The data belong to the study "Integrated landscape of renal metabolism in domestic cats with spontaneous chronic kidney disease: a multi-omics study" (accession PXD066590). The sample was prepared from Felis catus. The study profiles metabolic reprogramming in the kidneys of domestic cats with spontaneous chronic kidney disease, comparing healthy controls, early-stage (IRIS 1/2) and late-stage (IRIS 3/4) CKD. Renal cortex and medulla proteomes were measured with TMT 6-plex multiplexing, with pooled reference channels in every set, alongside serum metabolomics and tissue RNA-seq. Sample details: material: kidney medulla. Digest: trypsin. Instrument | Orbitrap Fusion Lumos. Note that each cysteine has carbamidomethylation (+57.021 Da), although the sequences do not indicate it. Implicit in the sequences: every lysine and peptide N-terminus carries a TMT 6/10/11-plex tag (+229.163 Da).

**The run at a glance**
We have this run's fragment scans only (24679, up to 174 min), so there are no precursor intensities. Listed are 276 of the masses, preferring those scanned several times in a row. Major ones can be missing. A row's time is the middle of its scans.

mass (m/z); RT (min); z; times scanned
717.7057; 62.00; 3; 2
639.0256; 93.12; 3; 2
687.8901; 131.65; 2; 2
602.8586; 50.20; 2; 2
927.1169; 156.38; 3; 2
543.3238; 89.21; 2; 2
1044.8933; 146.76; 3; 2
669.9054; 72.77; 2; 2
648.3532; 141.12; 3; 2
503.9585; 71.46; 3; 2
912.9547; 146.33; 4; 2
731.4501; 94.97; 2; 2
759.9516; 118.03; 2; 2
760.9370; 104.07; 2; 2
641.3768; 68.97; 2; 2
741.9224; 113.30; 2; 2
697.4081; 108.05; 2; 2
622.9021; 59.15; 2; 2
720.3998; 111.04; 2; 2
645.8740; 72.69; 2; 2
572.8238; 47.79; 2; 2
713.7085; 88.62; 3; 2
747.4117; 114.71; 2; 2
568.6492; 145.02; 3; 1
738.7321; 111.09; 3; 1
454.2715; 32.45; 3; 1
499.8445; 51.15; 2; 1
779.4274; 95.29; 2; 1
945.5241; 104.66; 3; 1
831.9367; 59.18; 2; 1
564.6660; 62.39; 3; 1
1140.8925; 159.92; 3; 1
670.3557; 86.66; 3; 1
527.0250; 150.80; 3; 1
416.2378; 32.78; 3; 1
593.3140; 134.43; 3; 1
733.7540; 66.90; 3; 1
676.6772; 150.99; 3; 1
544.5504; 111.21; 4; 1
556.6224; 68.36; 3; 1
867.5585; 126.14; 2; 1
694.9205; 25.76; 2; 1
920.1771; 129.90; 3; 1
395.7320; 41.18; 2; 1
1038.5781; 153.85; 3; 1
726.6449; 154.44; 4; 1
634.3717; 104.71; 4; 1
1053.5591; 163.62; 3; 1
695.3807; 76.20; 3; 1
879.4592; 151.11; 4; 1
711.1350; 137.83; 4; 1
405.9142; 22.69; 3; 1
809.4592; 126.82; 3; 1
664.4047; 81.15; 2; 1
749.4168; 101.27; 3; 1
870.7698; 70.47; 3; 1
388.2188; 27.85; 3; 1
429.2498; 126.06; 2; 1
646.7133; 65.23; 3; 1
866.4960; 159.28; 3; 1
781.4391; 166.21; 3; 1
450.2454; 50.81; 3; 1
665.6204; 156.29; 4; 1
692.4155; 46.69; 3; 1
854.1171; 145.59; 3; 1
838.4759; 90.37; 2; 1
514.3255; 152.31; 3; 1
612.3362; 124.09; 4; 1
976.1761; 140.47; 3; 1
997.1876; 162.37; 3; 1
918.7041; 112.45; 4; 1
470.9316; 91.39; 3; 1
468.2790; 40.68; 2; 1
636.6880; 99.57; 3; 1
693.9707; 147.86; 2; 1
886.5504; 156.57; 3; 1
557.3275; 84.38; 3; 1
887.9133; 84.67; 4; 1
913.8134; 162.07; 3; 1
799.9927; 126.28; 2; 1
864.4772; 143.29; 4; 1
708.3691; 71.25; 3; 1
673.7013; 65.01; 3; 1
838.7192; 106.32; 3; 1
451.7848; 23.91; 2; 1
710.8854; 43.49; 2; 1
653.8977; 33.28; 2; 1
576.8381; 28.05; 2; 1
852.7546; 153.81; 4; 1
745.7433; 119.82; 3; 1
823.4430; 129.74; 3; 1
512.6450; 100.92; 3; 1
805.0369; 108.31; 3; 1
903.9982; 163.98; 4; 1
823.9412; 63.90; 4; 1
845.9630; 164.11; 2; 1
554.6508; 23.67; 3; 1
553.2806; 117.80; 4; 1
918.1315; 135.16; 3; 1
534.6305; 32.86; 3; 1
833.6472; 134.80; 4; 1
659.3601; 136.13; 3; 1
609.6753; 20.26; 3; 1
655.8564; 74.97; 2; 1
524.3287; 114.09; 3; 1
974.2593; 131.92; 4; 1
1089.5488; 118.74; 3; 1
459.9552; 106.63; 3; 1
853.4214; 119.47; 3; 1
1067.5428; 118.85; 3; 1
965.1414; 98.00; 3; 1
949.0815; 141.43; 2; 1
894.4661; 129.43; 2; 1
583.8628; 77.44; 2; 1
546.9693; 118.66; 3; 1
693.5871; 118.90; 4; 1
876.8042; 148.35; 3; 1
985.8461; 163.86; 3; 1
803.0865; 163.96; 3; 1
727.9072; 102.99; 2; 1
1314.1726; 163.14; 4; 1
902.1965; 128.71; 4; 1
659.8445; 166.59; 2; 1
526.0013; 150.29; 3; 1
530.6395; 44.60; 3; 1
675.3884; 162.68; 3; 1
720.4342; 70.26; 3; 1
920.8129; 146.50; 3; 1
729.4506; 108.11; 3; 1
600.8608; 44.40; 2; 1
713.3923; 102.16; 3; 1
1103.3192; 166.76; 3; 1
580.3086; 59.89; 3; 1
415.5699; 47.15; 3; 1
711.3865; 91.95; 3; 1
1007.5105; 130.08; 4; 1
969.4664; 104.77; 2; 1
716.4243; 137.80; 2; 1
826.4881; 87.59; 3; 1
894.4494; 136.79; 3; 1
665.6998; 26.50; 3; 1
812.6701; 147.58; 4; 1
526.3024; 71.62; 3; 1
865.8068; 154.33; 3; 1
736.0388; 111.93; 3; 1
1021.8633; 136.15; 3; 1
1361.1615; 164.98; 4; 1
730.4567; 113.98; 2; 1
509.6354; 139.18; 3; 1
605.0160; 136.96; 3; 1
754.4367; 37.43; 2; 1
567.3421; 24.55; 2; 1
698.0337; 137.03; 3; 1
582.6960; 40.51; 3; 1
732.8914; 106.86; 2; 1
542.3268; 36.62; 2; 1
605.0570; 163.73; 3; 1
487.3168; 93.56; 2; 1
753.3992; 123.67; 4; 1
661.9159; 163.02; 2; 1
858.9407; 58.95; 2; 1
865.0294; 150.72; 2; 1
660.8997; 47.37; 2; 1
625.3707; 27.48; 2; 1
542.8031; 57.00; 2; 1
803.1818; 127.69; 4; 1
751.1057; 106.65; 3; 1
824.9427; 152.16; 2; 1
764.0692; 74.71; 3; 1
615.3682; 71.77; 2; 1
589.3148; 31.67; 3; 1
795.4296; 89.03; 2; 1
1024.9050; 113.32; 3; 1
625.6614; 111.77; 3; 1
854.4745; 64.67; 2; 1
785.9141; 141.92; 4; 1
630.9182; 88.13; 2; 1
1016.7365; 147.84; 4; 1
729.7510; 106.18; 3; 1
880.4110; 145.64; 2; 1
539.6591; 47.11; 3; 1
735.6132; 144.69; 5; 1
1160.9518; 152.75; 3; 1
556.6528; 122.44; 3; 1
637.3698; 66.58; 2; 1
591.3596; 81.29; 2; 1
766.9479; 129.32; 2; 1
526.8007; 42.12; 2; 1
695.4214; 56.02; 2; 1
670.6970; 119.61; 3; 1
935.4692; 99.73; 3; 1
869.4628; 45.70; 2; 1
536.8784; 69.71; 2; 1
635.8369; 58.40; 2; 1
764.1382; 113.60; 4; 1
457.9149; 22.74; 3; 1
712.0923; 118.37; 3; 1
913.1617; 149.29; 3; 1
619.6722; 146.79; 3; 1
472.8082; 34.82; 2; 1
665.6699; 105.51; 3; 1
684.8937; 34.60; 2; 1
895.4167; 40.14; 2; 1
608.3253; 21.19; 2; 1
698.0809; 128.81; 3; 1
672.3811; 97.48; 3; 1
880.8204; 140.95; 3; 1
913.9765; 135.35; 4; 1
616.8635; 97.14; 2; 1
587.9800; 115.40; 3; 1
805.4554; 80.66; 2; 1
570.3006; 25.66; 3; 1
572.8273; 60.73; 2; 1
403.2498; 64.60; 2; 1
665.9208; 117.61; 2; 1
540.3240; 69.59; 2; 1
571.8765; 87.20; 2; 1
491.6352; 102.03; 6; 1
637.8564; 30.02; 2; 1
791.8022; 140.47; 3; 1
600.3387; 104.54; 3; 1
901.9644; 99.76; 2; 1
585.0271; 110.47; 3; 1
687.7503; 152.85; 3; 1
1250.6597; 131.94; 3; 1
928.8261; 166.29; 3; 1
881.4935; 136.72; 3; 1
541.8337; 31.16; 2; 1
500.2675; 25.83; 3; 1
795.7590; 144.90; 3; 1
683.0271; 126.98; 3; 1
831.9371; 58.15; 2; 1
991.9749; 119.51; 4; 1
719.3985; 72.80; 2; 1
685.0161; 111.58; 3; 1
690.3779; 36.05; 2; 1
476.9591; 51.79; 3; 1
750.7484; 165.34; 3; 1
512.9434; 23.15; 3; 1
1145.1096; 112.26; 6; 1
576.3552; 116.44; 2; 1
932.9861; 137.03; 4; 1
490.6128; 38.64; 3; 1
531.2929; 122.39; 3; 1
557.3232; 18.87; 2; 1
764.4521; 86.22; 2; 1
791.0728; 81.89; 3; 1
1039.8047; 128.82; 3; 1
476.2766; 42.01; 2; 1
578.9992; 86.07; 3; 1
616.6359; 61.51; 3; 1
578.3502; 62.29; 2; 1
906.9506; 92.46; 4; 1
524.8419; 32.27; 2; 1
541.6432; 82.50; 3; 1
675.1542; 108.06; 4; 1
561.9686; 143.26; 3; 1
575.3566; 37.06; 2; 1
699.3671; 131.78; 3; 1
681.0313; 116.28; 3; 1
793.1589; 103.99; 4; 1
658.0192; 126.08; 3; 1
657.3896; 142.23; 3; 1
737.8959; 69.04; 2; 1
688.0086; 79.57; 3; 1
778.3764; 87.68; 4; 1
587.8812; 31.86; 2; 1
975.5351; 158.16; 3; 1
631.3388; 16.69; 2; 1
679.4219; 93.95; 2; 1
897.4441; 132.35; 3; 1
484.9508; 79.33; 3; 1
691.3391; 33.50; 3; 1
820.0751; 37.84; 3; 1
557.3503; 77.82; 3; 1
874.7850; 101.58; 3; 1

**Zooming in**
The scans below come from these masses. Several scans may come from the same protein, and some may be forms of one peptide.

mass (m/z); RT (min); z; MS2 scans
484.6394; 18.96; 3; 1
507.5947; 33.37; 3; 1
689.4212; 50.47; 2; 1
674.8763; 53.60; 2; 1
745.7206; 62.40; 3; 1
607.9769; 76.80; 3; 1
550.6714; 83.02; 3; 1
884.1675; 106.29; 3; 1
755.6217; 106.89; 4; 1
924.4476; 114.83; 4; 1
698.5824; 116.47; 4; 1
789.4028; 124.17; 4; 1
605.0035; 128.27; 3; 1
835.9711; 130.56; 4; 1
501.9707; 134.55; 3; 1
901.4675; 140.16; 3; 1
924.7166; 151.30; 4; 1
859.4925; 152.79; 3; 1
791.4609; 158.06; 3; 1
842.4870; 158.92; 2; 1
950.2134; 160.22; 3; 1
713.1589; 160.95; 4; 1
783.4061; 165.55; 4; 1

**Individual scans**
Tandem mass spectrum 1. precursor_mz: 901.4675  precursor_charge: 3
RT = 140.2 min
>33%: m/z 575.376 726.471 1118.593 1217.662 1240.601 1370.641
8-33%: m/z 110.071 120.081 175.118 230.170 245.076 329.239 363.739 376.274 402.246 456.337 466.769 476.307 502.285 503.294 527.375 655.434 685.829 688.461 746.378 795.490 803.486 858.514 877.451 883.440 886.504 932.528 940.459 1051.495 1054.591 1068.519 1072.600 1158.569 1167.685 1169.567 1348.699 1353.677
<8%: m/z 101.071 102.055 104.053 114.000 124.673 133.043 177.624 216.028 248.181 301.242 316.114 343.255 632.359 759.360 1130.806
Plausible peptides:
1. LIAQACVSIFPDSGHFNVDNIR: confident
Assignments:
ion	m/z
y1 +R	175.118
y3 +NI	402.246
y7	877.451
y10 +SGH	1158.569
y12 +PD	1370.641
y12++	685.829
y13++ +F	759.360
b1 +L	343.255
b2 +I	456.337
b3 +A	527.375
b4 +Q	655.434
b5 +A	726.471
b6 +C	886.504
b8 +VS	1072.600
b8-H2O	1054.591
b9-H2O	1167.685
Q immonium	101.071
H immonium	110.071
F immonium	120.081
C(cam) immonium	133.043
tag ion	230.170
Probably co-isolated: VFVLDEADVMIATQGHQDQSIR (3+, m/z 901.13): b2 476.307, y4 503.294, b3 575.376, b4 688.461, y6 746.378, b5 803.486, y7 883.440, b6 932.528, y8 940.459, y9 1068.519, b8 1118.593, y10 1169.567, b9 1217.662, y11 1240.601, b10 1348.699, y12 1353.677

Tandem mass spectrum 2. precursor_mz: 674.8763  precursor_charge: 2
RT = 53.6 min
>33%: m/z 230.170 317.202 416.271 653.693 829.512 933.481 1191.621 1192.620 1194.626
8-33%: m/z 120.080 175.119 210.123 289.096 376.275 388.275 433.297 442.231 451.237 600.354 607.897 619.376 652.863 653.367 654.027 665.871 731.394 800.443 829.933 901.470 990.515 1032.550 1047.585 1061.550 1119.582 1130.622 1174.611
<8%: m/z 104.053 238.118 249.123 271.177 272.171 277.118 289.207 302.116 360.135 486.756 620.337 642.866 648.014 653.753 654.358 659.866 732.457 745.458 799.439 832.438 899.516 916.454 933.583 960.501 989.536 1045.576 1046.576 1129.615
Plausible peptides:
1. SVPSMTSAALR: confident
Assignments:
ion	m/z
y1 +R	175.119
y9	933.481
y10 +V	1032.550
b1 +S	317.202
b2 +V	416.271
b4 +PS	600.354
b5 +M	731.394
b6 +T	832.438
b8 +SA	990.515
b9 +A	1061.550
y2-NH3	271.177
y9-NH3	916.454
b7-H2O	901.470
a1	289.207
a2	388.275
prec-H2O++	665.871
M immonium	104.053
tag ion	230.170

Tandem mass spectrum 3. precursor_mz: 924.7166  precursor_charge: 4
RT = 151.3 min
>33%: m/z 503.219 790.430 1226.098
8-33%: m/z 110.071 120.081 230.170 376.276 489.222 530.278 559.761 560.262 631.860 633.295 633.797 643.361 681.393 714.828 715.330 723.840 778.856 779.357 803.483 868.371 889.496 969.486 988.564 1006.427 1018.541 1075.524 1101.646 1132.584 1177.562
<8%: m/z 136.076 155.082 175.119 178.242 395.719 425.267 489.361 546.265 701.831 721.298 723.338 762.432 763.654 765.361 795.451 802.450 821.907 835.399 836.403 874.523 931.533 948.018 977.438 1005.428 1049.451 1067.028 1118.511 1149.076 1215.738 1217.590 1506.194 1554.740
Plausible peptides:
1. GGADLFVENLPGFPDNIRPSSSGGYWVGMGTIR: probable
Assignments:
ion	m/z
y1 +R	175.119
y15	1554.740
y18++ +NIR	969.486
y20++ +PD	1075.524
y22++ +GF	1177.562
y23++ +P	1226.098
b4	530.278
b5 +L	643.361
b6 +F	790.430
b7 +V	889.496
b8 +E	1018.541
b9 +N	1132.584
y12-NH3++	633.797
y23-NH3++	1217.590
a6	762.432
PG internal	155.082
F immonium	120.081
Y immonium	136.076
tag ion	230.170

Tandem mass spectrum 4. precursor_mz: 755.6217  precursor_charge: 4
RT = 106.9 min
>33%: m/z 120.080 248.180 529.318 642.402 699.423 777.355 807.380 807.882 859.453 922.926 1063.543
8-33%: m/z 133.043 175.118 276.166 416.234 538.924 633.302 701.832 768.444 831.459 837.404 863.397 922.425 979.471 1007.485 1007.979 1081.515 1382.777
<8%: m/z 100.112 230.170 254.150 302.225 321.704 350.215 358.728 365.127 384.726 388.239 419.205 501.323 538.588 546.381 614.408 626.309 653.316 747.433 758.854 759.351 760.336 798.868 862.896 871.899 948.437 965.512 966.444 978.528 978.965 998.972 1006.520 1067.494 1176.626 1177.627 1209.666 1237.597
Plausible peptides:
1. GELLGCFGLTEPNHGSDPGSMETRAR via the M+2 peak: probable
Assignments:
ion	m/z
y1 +R	175.118
b2 +GE	416.234
b3 +L	529.318
b4 +L	642.402
b5 +G	699.423
b6 +C	859.453
b7 +F	1006.520
b8 +G	1063.543
b9 +L	1176.626
b17++	1007.485
b17-NH3++	998.972
a2	388.239
a3	501.323
a4	614.408
a6	831.459
a7	978.528
GCF internal	365.127
F immonium	120.080
C(cam) immonium	133.043
tag ion	230.170
b17++ isotope	1007.979
b9 isotope	1177.627

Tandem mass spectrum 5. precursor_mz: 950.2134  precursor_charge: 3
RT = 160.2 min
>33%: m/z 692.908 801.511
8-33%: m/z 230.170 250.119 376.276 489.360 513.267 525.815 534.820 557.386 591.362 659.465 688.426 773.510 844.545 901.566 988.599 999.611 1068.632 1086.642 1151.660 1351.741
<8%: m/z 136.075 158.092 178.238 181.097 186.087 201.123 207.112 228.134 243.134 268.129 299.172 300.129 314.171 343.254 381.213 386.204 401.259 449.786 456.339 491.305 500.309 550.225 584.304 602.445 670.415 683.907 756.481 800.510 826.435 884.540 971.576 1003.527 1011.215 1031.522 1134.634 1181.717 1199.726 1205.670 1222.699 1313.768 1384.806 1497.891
Plausible peptides:
1. IITMLPTSINAIEAYSGANGILK: confident
Assignments:
ion	m/z
y1 +K	376.276
y2 +L	489.360
y3 +I	602.445
y4 +G	659.465
y5 +N	773.510
y6 +A	844.545
y7 +G	901.566
y8 +S	988.599
y9 +Y	1151.660
y10 +A	1222.699
y11 +E	1351.741
b1 +I	343.254
b2 +I	456.339
b3 +T	557.386
b4 +M	688.426
b5 +L	801.511
b7 +PT	999.611
b8 +S	1086.642
b9 +I	1199.726
b10 +N	1313.768
b11 +A	1384.806
b12 +I	1497.891
y5-NH3	756.481
y7-NH3	884.540
y8-NH3	971.576
y9-NH3	1134.634
y10-NH3	1205.670
b4-H2O	670.415
b8-H2O	1068.632
b9-H2O	1181.717
NA-CO internal	158.092
NA internal	186.087
SI internal	201.123
IN internal	228.134
IE internal	243.134
INA internal	299.172
GANG internal	300.129
AIE internal	314.171
SINA internal	386.204
PTSIN internal	513.267
PTSINA internal	584.304
Y immonium	136.075
tag ion	230.170

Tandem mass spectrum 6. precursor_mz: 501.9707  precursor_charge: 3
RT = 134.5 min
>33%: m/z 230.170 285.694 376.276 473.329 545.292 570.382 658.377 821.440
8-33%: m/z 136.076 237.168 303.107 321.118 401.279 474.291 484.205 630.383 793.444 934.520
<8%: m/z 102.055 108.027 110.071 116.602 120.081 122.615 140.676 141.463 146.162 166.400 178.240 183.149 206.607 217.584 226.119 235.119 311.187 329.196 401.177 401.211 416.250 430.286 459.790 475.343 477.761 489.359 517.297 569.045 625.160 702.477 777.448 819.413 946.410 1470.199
Plausible peptides:
1. WELYIPPK: probable
Assignments:
ion	m/z
y1 +K	376.276
y2 +P	473.329
y2++	237.168
y3 +P	570.382
y3++	285.694
b1 +W	416.250
b2 +E	545.292
b3 +L	658.377
b4 +Y	821.440
b5 +I	934.520
a2	517.297
a3	630.383
a4	793.444
E immonium	102.055
Y immonium	136.076
tag ion	230.170

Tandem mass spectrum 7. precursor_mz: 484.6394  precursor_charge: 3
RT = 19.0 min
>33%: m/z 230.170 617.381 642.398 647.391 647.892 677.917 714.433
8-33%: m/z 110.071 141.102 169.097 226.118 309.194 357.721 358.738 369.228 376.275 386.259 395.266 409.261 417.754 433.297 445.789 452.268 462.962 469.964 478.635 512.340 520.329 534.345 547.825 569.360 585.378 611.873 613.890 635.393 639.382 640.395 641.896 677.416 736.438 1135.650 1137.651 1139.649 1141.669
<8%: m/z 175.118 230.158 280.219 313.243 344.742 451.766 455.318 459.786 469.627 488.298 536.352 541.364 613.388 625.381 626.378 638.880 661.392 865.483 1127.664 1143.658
Plausible peptides:
1. KETTGTK: confident
Assignments:
ion	m/z
y1 +K	376.275
y3 +GT	534.345
y4 +T	635.393
y5 +T	736.438
y6 +E	865.483
b2++ +KE	358.738
b3++ +T	409.261
b4++ +T	459.786
b5++ +G	488.298
y2-H2O++	230.158
y4-H2O	617.381
y4-H2O++	309.194
prec-H2O+++	478.635
tag ion	230.170

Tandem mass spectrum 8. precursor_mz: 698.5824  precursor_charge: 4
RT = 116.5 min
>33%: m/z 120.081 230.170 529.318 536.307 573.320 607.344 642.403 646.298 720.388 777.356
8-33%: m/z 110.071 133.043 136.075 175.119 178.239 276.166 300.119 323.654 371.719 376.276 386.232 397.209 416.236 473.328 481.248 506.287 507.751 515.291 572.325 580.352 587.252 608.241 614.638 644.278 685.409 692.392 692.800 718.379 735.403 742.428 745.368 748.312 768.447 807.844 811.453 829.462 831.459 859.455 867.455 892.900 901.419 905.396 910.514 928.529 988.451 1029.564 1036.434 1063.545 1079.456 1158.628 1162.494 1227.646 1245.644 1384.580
Plausible peptides:
1. GELLGCFGLTEPNHGSDPGSMETR via the M+1 peak: confident
Assignments:
ion	m/z
y1 +R	175.119
y2 +T	276.166
y7	777.356
y10 +GSD	1036.434
y11++ +H	587.252
y12++ +N	644.278
y13 +P	1384.580
y13++	692.800
y15++ +TE	807.844
y17++ +GL	892.900
b2 +GE	416.236
b3 +L	529.318
b4 +L	642.403
b6 +GC	859.455
b8 +FG	1063.545
y14-H2O++	748.312
b9-H2O	1158.628
a6	831.459
SDP internal	300.119
PNHGSD internal	608.241
H immonium	110.071
F immonium	120.081
C(cam) immonium	133.043
tag ion	230.170

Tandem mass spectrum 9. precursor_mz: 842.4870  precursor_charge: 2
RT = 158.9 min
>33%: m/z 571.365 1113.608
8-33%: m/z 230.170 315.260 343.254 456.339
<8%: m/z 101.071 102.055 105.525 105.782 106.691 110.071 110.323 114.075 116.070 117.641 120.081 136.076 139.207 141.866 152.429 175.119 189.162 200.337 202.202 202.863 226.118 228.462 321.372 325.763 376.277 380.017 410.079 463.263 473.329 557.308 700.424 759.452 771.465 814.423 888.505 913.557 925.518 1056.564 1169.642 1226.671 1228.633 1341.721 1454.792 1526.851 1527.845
Plausible peptides:
1. LLDPQEMLGLLGR: confident
Assignments:
ion	m/z
y1 +R	175.119
y7	759.452
y8 +E	888.505
y10 +PQ	1113.608
y10++	557.308
y11 +D	1228.633
y12 +L	1341.721
b1 +L	343.254
b2 +L	456.339
b3 +D	571.365
b6 +PQE	925.518
b7 +M	1056.564
b8 +L	1169.642
b9 +G	1226.671
a1	315.260
PQ internal	226.118
Q immonium	101.071
E immonium	102.055
tag ion	230.170

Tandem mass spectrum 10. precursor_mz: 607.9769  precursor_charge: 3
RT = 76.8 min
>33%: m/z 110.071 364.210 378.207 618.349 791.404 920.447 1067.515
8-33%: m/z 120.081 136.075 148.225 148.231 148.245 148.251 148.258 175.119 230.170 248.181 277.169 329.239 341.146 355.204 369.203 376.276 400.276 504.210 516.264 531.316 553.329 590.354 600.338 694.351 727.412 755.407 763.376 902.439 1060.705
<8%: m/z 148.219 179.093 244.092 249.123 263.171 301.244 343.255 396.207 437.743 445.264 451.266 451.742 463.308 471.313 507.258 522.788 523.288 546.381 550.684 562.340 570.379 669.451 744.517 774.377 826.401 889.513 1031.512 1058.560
Plausible peptides:
1. VAMSHFEPNEYIR: confident
Assignments:
ion	m/z
y1 +R	175.119
y3 +YI	451.266
y5 +NE	694.351
y6 +P	791.404
y6++	396.207
y7 +E	920.447
y8 +F	1067.515
b1 +V	329.239
b2 +A	400.276
b3 +M	531.316
b4 +S	618.349
b5 +H	755.407
b5++	378.207
b6++ +F	451.742
b7 +E	1031.512
b7++	516.264
y6-NH3	774.377
y7-H2O	902.439
b4-H2O	600.338
b5-H2O++	369.203
b7-H2O++	507.258
a1	301.244
a4	590.354
a5	727.412
NE internal	244.092
EPN internal	341.146
PNEY internal	504.210
H immonium	110.071
F immonium	120.081
Y immonium	136.075
tag ion	230.170

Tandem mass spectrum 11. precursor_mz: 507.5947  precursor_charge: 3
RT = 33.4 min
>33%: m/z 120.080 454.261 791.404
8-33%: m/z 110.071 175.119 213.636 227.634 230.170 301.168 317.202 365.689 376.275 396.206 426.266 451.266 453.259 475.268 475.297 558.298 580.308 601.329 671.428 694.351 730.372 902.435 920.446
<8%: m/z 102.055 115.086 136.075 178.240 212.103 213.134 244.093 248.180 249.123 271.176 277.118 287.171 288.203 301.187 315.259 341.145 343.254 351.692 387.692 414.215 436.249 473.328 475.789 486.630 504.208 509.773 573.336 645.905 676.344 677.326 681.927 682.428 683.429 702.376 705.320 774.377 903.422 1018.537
Against scan 10, the neutral mass is about 301.15 Da lighter. Shared peaks include scan 10's y1, y3, y5, y6, y6++ and y7. Moved by the same mass, divided by the ion's charge: scan 10's b4 to 317.202 (b1 here), b5 to 454.261 (b2 here), b5++ to 227.634 (b2++ here), b6++ to 301.168 (b3++ here), b7 to 730.372 (b4 here).
Plausible peptides:
1. SHFEPNEYIR: confident
Assignments:
ion	m/z
y1 +R	175.119
y2 +I	288.203
y3 +Y	451.266
y4 +E	580.308
y5 +N	694.351
y6 +P	791.404
y6++	396.206
y7 +E	920.446
b1 +S	317.202
b2 +H	454.261
b2++	227.634
b3 +F	601.329
b3++	301.168
b4 +E	730.372
b4++	365.689
b5++ +P	414.215
y2-NH3	271.176
y5-H2O	676.344
y5-NH3	677.326
y6-NH3	774.377
y6-NH3++	387.692
y7-H2O	902.435
y7-NH3	903.422
b2-H2O	436.249
a2	426.266
a3	573.336
a4	702.376
PN internal	212.103
NE internal	244.093
FE-CO internal	249.123
FE internal	277.118
EPN internal	341.145
PNEY internal	504.208
E immonium	102.055
H immonium	110.071
F immonium	120.080
Y immonium	136.075
tag ion	230.170

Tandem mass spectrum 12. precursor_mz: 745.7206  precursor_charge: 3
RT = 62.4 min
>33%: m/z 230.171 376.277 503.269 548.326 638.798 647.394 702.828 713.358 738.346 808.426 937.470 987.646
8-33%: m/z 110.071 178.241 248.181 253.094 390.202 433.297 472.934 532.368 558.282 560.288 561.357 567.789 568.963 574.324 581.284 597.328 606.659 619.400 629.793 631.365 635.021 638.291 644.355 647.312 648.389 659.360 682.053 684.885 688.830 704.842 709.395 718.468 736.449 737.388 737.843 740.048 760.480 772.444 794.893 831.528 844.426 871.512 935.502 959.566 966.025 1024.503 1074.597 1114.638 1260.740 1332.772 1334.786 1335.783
Plausible peptides:
1. CIAYAESHDQALVGDK: confident
Assignments:
ion	m/z
y1 +K	376.277
y3 +GD	548.326
y4 +V	647.394
y5 +L	760.480
y8 +DQA	1074.597
b1 +C	390.202
b3 +IA	574.324
b4 +Y	737.388
b5 +A	808.426
b6 +E	937.470
b7 +S	1024.503
b8++ +H	581.284
b9++ +D	638.798
b10++ +Q	702.828
b11++ +A	738.346
b12++ +L	794.893
b13++ +V	844.426
y9-H2O++	597.328
b9-H2O++	629.793
a4	709.395
prec-NH3+++	740.048
HD internal	253.094
H immonium	110.071
tag ion	230.171

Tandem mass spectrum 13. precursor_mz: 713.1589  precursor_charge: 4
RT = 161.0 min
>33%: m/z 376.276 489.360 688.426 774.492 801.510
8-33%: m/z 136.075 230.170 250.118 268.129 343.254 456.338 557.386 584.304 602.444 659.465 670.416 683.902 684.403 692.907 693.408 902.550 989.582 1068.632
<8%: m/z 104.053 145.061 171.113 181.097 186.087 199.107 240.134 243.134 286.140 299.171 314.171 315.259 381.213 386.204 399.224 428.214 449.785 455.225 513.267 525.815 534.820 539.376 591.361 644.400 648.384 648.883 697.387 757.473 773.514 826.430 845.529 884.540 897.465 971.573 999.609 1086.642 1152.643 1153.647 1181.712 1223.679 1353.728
Against scan 5, this peptide measures about 0.99 Da heavier. Recurring here: scan 5's b4, b5, b7, b8, y1, y2, y3 and y4. Shifted by that mass: that scan's y5 to 774.492, y6 to 845.529, y7 to 902.550, y8 to 989.582, y9 to 1152.643.
Plausible peptides:
1. IITMLPTSINAIEAYSGAN[+0.9840]GILK: confident
Assignments:
ion	m/z
y1 +K	376.276
y2 +L	489.360
y3 +I	602.444
y4 +G	659.465
y5 +N[+0.9840]	774.492
y6 +A	845.529
y7 +G	902.550
y8 +S	989.582
y9 +Y	1152.643
y10 +A	1223.679
b1 +I	343.254
b2 +I	456.338
b3 +T	557.386
b4 +M	688.426
b5 +L	801.510
b7 +PT	999.609
b8 +S	1086.642
y8-H2O	971.573
b3-H2O	539.376
b4-H2O	670.416
b8-H2O	1068.632
b9-H2O	1181.712
a1	315.259
a5	773.514
SG internal	145.061
GI internal	171.113
PT-H2O internal	181.097
NA internal	186.087
PT internal	199.107
IE internal	243.134
PTS-H2O internal	268.129
PTS internal	286.140
INA internal	299.171
AIE internal	314.171
SINA internal	386.204
LPTS internal	399.224
NAIE internal	428.214
PTSIN internal	513.267
PTSINA internal	584.304
M immonium	104.053
Y immonium	136.075
tag ion	230.170
y9 isotope	1153.647

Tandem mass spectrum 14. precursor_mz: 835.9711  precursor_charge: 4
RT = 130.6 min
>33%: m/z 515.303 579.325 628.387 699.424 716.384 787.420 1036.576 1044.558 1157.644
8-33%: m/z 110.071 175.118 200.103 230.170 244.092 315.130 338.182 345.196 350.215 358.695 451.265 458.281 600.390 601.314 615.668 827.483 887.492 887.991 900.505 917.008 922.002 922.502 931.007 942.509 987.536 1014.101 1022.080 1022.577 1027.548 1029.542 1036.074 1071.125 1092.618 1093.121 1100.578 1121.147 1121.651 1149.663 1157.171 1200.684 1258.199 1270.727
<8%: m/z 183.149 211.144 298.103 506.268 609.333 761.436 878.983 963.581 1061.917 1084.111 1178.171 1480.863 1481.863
Plausible peptides:
1. DLGLAQDSATNTKSPILLGSLAHQIYR: confident
Assignments:
ion	m/z
y1 +R	175.118
y2 +Y	338.182
y3 +I	451.265
y4 +Q	579.325
y5 +H	716.384
y5++	358.695
y6 +A	787.420
y7 +L	900.505
y8 +S	987.536
y9 +G	1044.558
y10 +L	1157.644
y11 +L	1270.727
y13 +PI	1480.863
y18++	1121.147
b1 +D	345.196
b2 +L	458.281
b3 +G	515.303
b4 +L	628.387
b5 +A	699.424
b6 +Q	827.483
b7 +D	942.509
b8 +S	1029.542
b9 +A	1100.578
b13++	887.492
b14++ +S	931.007
b16++ +PI	1036.074
b17++ +L	1092.618
b13-NH3++	878.983
b14-H2O++	922.002
b14-NH3++	922.502
b17-NH3++	1084.111
a4	600.390
PI-CO internal	183.149
AQ internal	200.103
PI internal	211.144
QD internal	244.092
AQD internal	315.130
H immonium	110.071
tag ion	230.170
b13++ isotope	887.991
b16++ isotope	1036.576
b17++ isotope	1093.121
y18++ isotope	1121.651
y13 isotope	1481.863

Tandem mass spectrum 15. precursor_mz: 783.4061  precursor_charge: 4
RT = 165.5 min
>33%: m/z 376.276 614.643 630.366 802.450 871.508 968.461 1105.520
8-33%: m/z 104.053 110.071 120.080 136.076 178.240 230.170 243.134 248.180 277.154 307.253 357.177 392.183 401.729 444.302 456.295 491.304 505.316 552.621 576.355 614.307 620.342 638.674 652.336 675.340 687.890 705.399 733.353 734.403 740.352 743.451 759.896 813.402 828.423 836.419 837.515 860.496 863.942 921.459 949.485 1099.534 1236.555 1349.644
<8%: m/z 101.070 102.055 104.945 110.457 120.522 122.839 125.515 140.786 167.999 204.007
Plausible peptides:
1. TLADLQLEYLDLYLMHWPYAFER via the M+1 peak: probable
Assignments:
ion	m/z
y7	968.461
y8 +H	1105.520
y9 +M	1236.555
y10 +L	1349.644
y12++ +LY	813.402
b2 +TL	444.302
b4 +AD	630.366
b5 +L	743.451
b6 +Q	871.508
DLQ internal	357.177
YLD internal	392.183
Q immonium	101.070
E immonium	102.055
M immonium	104.053
H immonium	110.071
F immonium	120.080
Y immonium	136.076
tag ion	230.170

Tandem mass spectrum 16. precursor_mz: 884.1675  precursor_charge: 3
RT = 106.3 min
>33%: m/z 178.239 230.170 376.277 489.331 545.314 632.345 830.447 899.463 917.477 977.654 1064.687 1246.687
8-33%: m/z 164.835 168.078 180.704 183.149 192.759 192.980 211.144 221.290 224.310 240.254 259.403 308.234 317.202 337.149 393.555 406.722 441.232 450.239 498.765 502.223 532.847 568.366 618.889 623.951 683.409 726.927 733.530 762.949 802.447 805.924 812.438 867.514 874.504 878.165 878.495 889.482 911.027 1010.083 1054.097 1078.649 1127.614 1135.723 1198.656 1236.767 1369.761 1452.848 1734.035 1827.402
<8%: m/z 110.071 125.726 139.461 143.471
Plausible peptides:
1. SLDSPTSPLASETASPFKK: confident
Assignments:
ion	m/z
y1 +K	376.277
y2 +K	733.530
y4 +PF	977.654
y4++	489.331
y5 +S	1064.687
y5++	532.847
y6 +A	1135.723
y6++	568.366
y7 +T	1236.767
y7++	618.889
y8++ +E	683.409
y9 +S	1452.848
y9++	726.927
y12 +PLA	1734.035
y12++	867.514
y13++ +S	911.027
y15++ +PT	1010.083
b1 +S	317.202
b3 +LD	545.314
b4 +S	632.345
b6 +PT	830.447
b7 +S	917.477
b9 +PL	1127.614
b10 +A	1198.656
b6-H2O	812.438
b7-H2O	899.463
a6	802.447
a7	889.482
prec-H2O+++	878.165
prec-NH3+++	878.495
PL-CO internal	183.149
PL internal	211.144
tag ion	230.170

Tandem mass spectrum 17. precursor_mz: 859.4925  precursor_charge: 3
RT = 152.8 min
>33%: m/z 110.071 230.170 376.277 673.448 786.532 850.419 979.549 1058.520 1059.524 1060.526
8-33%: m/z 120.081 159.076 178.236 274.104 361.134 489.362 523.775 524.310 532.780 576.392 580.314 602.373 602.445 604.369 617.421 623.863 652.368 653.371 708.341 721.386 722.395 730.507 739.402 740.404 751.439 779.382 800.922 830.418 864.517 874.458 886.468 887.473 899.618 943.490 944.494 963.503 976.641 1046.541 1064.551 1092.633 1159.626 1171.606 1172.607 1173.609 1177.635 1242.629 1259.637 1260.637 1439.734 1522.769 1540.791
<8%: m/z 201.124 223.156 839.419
Plausible peptides:
1. VFQFIDLHQNEFVQILK: confident
Assignments:
ion	m/z
y1 +K	376.277
y2 +L	489.362
y3 +I	602.445
y4 +Q	730.507
y6 +FV	976.641
b3 +VFQ	604.369
b4 +F	751.439
b5 +I	864.517
b6 +D	979.549
b7 +L	1092.633
b11++	800.922
b12++ +F	874.458
H immonium	110.071
F immonium	120.081
tag ion	230.170

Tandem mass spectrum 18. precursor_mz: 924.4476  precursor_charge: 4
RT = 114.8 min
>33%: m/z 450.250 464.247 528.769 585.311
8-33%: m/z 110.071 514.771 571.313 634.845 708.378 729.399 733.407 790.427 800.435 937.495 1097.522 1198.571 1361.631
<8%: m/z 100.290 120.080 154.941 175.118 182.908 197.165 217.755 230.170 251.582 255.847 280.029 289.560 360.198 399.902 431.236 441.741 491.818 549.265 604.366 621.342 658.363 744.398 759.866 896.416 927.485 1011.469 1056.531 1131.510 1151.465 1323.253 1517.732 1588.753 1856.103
Plausible peptides:
1. VFQEGHELVFASTTESDAGVYTCHAANLAGQR: confident
Assignments:
ion	m/z
y1 +R	175.118
y3 +GQ	360.198
y4 +A	431.236
y6 +NL	658.363
y7 +A	729.399
y8 +A	800.435
y9 +H	937.495
y10 +C	1097.522
y10++	549.265
y11 +T	1198.571
y12 +Y	1361.631
y14 +GV	1517.732
y15 +A	1588.753
b3 +VFQ	604.366
b4 +E	733.407
b5 +G	790.427
b6 +H	927.485
b6++	464.247
b7 +E	1056.531
b7++	528.769
b8++ +L	585.311
b9++ +V	634.845
b10++ +F	708.378
y22-H2O++	1131.510
H immonium	110.071
F immonium	120.080
tag ion	230.170

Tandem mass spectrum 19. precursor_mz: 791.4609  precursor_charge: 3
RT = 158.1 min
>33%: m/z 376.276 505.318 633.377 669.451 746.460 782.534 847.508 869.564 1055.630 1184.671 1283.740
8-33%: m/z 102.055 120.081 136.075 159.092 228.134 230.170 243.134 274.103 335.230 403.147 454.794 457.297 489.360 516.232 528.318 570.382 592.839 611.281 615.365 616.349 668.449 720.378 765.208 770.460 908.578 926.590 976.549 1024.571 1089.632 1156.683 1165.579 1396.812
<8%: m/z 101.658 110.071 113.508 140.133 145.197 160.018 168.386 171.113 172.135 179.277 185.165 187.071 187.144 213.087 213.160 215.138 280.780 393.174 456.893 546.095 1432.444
Plausible peptides:
1. VQLVLSGEEVLETLQEK: confident
Assignments:
ion	m/z
y1 +K	376.276
y2 +E	505.318
y3 +Q	633.377
y4 +L	746.460
y5 +T	847.508
y6 +E	976.549
y7 +L	1089.632
b2 +VQ	457.297
b3 +L	570.382
b4 +V	669.451
b5 +L	782.534
b6 +S	869.564
b7 +G	926.590
b8 +E	1055.630
b9 +E	1184.671
b10 +V	1283.740
y3-H2O	615.365
y3-NH3	616.349
b7-H2O	908.578
a9	1156.683
LV-CO internal	185.165
GE internal	187.071
TL-CO internal	187.144
LV internal	213.160
TL internal	215.138
LE internal	243.134
SGE internal	274.103
SGEE internal	403.147
E immonium	102.055
tag ion	230.170

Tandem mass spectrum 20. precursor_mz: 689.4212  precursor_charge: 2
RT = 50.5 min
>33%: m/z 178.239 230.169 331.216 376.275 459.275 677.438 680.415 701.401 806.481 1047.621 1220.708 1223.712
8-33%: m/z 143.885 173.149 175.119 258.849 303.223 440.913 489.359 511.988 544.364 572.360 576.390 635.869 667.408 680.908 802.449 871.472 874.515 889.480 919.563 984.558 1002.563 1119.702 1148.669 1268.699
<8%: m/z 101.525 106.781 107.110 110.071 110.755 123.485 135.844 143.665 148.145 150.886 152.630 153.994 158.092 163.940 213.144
Plausible peptides:
1. TQLETSLK: confident
Assignments:
ion	m/z
y1 +K	376.275
y2 +L	489.359
y3 +S	576.390
y4 +T	677.438
y5 +E	806.481
y6 +L	919.563
y7 +Q	1047.621
b1 +T	331.216
b2 +Q	459.275
b3 +L	572.360
b4 +E	701.401
b5 +T	802.449
b6 +S	889.480
b7 +L	1002.563
b6-H2O	871.472
b7-H2O	984.558
a1	303.223
a3	544.364
prec-H2O++	680.415
prec-NH3++	680.908
tag ion	230.169

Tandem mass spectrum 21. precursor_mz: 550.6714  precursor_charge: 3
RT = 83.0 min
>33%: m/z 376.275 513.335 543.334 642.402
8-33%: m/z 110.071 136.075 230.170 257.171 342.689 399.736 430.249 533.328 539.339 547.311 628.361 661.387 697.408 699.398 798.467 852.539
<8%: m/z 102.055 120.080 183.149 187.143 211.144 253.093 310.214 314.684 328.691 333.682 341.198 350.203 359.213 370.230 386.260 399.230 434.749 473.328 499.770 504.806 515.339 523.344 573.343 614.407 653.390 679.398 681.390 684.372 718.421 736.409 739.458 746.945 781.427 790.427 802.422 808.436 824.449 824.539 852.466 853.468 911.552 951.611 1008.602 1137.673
Plausible peptides:
1. EALVPLVADHK: confident
Assignments:
ion	m/z
y1 +K	376.275
y2 +H	513.335
y2++	257.171
y3 +D	628.361
y3++	314.684
y4 +A	699.398
y4++	350.203
y5 +V	798.467
y5++	399.736
y6 +L	911.552
y7 +P	1008.602
y7++	504.806
b1 +E	359.213
b2 +A	430.249
b3 +L	543.334
b4 +V	642.402
b5 +P	739.458
b6 +L	852.539
b7 +V	951.611
b9 +AD	1137.673
y4-H2O	681.390
y4-H2O++	341.198
a3	515.339
a4	614.407
a6	824.539
PL-CO internal	183.149
PL internal	211.144
DH internal	253.093
LVP internal	310.214
E immonium	102.055
H immonium	110.071
tag ion	230.170
Probably co-isolated: MVSHLAEEFK (3+, m/z 550.31): y2 523.344, b3 547.311, b4 684.372, y4 781.427, y5 852.466

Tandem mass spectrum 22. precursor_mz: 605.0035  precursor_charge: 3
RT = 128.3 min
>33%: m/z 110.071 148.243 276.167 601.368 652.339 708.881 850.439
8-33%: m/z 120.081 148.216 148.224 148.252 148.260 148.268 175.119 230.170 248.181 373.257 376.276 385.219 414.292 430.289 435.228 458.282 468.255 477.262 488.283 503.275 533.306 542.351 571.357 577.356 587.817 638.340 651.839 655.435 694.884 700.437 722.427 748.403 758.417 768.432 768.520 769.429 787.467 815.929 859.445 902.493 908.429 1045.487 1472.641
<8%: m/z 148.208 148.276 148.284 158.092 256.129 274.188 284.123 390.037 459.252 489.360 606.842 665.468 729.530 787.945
Plausible peptides:
1. ALQLLHCFPLDTR: confident
Assignments:
ion	m/z
y1 +R	175.119
y2 +T	276.167
y6	748.403
y7 +C	908.429
y8 +H	1045.487
b2 +AL	414.292
b3 +Q	542.351
b4 +L	655.435
b5 +L	768.520
b7++ +HC	533.306
b8++ +F	606.842
b11++ +PLD	769.429
y1-NH3	158.092
H immonium	110.071
F immonium	120.081
tag ion	230.170

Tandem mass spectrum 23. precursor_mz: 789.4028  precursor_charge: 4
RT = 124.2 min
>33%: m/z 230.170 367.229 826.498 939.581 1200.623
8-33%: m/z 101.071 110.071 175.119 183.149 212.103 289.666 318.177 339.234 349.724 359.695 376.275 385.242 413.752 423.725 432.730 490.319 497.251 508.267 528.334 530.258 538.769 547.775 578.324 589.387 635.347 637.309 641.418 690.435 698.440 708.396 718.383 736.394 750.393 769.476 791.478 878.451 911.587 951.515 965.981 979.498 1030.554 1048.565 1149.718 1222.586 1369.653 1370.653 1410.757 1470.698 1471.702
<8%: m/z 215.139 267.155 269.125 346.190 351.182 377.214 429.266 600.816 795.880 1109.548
Plausible peptides:
1. HPNGTQETILLNHTFNETQIEWFR: confident
Assignments:
ion	m/z
y1 +R	175.119
y3 +WF	508.267
y4 +E	637.309
y5 +I	750.393
y6 +Q	878.451
y7 +T	979.498
y9 +NE	1222.586
y10 +F	1369.653
y11 +T	1470.698
b1 +H	367.229
b3 +PN	578.324
b3++	289.666
b4 +G	635.347
b4++	318.177
b5 +T	736.394
b6++ +Q	432.730
b7++ +E	497.251
b8++ +T	547.775
y15-NH3++	965.981
b5-H2O	718.383
b5-H2O++	359.695
b6-H2O++	423.725
b8-H2O++	538.769
b11-H2O++	708.396
a1	339.234
PN internal	212.103
TI internal	215.139
PNG internal	269.125
Q immonium	101.071
H immonium	110.071
tag ion	230.170
y10 isotope	1370.653
y11 isotope	1471.702

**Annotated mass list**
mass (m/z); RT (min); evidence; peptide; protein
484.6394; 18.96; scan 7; KETTGTK; AKAP12
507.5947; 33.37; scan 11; SHFEPNEYIR; ACO2
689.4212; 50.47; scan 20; TQLETSLK; NADP-dependent oxidoreductase domain-containing protein (A0ABI7ZPU9)
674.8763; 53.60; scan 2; SVPSMTSAALR; NADP-dependent oxidoreductase domain-containing protein (A0ABI7ZPU9)
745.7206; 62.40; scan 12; CIAYAESHDQALVGDK; GBE1
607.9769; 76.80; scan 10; VAMSHFEPNEYIR; ACO2
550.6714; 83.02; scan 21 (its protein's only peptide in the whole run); EALVPLVADHK; HGFAC (rests on one peptide)
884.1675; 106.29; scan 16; SLDSPTSPLASETASPFKK; AKAP12
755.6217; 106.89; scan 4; GELLGCFGLTEPNHGSDPGSMETRAR via the M+2 peak; GCDH
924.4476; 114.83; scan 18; VFQEGHELVFASTTESDAGVYTCHAANLAGQR; PTK7
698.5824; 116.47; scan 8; GELLGCFGLTEPNHGSDPGSMETR via the M+1 peak; GCDH
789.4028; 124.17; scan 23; HPNGTQETILLNHTFNETQIEWFR; ACO2
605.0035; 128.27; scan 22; ALQLLHCFPLDTR; UBA6
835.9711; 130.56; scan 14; DLGLAQDSATNTKSPILLGSLAHQIYR; HIBADH
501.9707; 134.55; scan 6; WELYIPPK; GBE1
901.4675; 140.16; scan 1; LIAQACVSIFPDSGHFNVDNIR; CCT8
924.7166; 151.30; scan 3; GGADLFVENLPGFPDNIRPSSSGGYWVGMGTIR; APMAP
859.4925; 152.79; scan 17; VFQFIDLHQNEFVQILK; CNDP1
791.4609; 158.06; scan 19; VQLVLSGEEVLETLQEK; GCLC
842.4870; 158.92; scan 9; LLDPQEMLGLLGR; FDXR
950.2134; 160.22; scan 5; IITMLPTSINAIEAYSGANGILK; HIBADH
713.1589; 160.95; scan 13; IITMLPTSINAIEAYSGAN[+0.9840]GILK; HIBADH
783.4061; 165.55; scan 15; TLADLQLEYLDLYLMHWPYAFER via the M+1 peak; AKR1A1

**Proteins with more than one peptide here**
- Scans 2 and 20: 2 peptides of NADP-dependent oxidoreductase domain-containing protein (A0ABI7ZPU9). These scans cover residues 95-102 and 261-271 of its 333 residues.
- Scans 4 and 8: 2 peptides of Glutaryl-CoA dehydrogenase, mitochondrial (GCDH, A0ABI8ART4). These scans cover residues 171-196 of its 438 residues.
- Scans 5, 13 and 14: 2 peptides of 3-hydroxyisobutyrate dehydrogenase (HIBADH, A0ABI7XB76). These scans cover residues 99-121 and 285-311 of its 336 residues.
- Scans 6 and 12: 2 peptides of 1,4-alpha-glucan-branching enzyme (GBE1, Q6T308). These scans cover residues 119-126 and 470-485 of its 699 residues.
- Scans 7 and 16: 2 peptides of A kinase-anchoring proteins AKAP-5 and AKAP-12 calmodulin (CaM)-binding domain-containing protein (AKAP12, A0ABI7Y1Y1). These scans cover residues 183-201 and 1560-1566 of its 1675 residues.
- Scans 10, 11 and 23: 3 peptides of Aconitate hydratase, mitochondrial (ACO2, A0ABI8ADN6). These scans cover residues 39-51 and 751-774 of its 788 residues.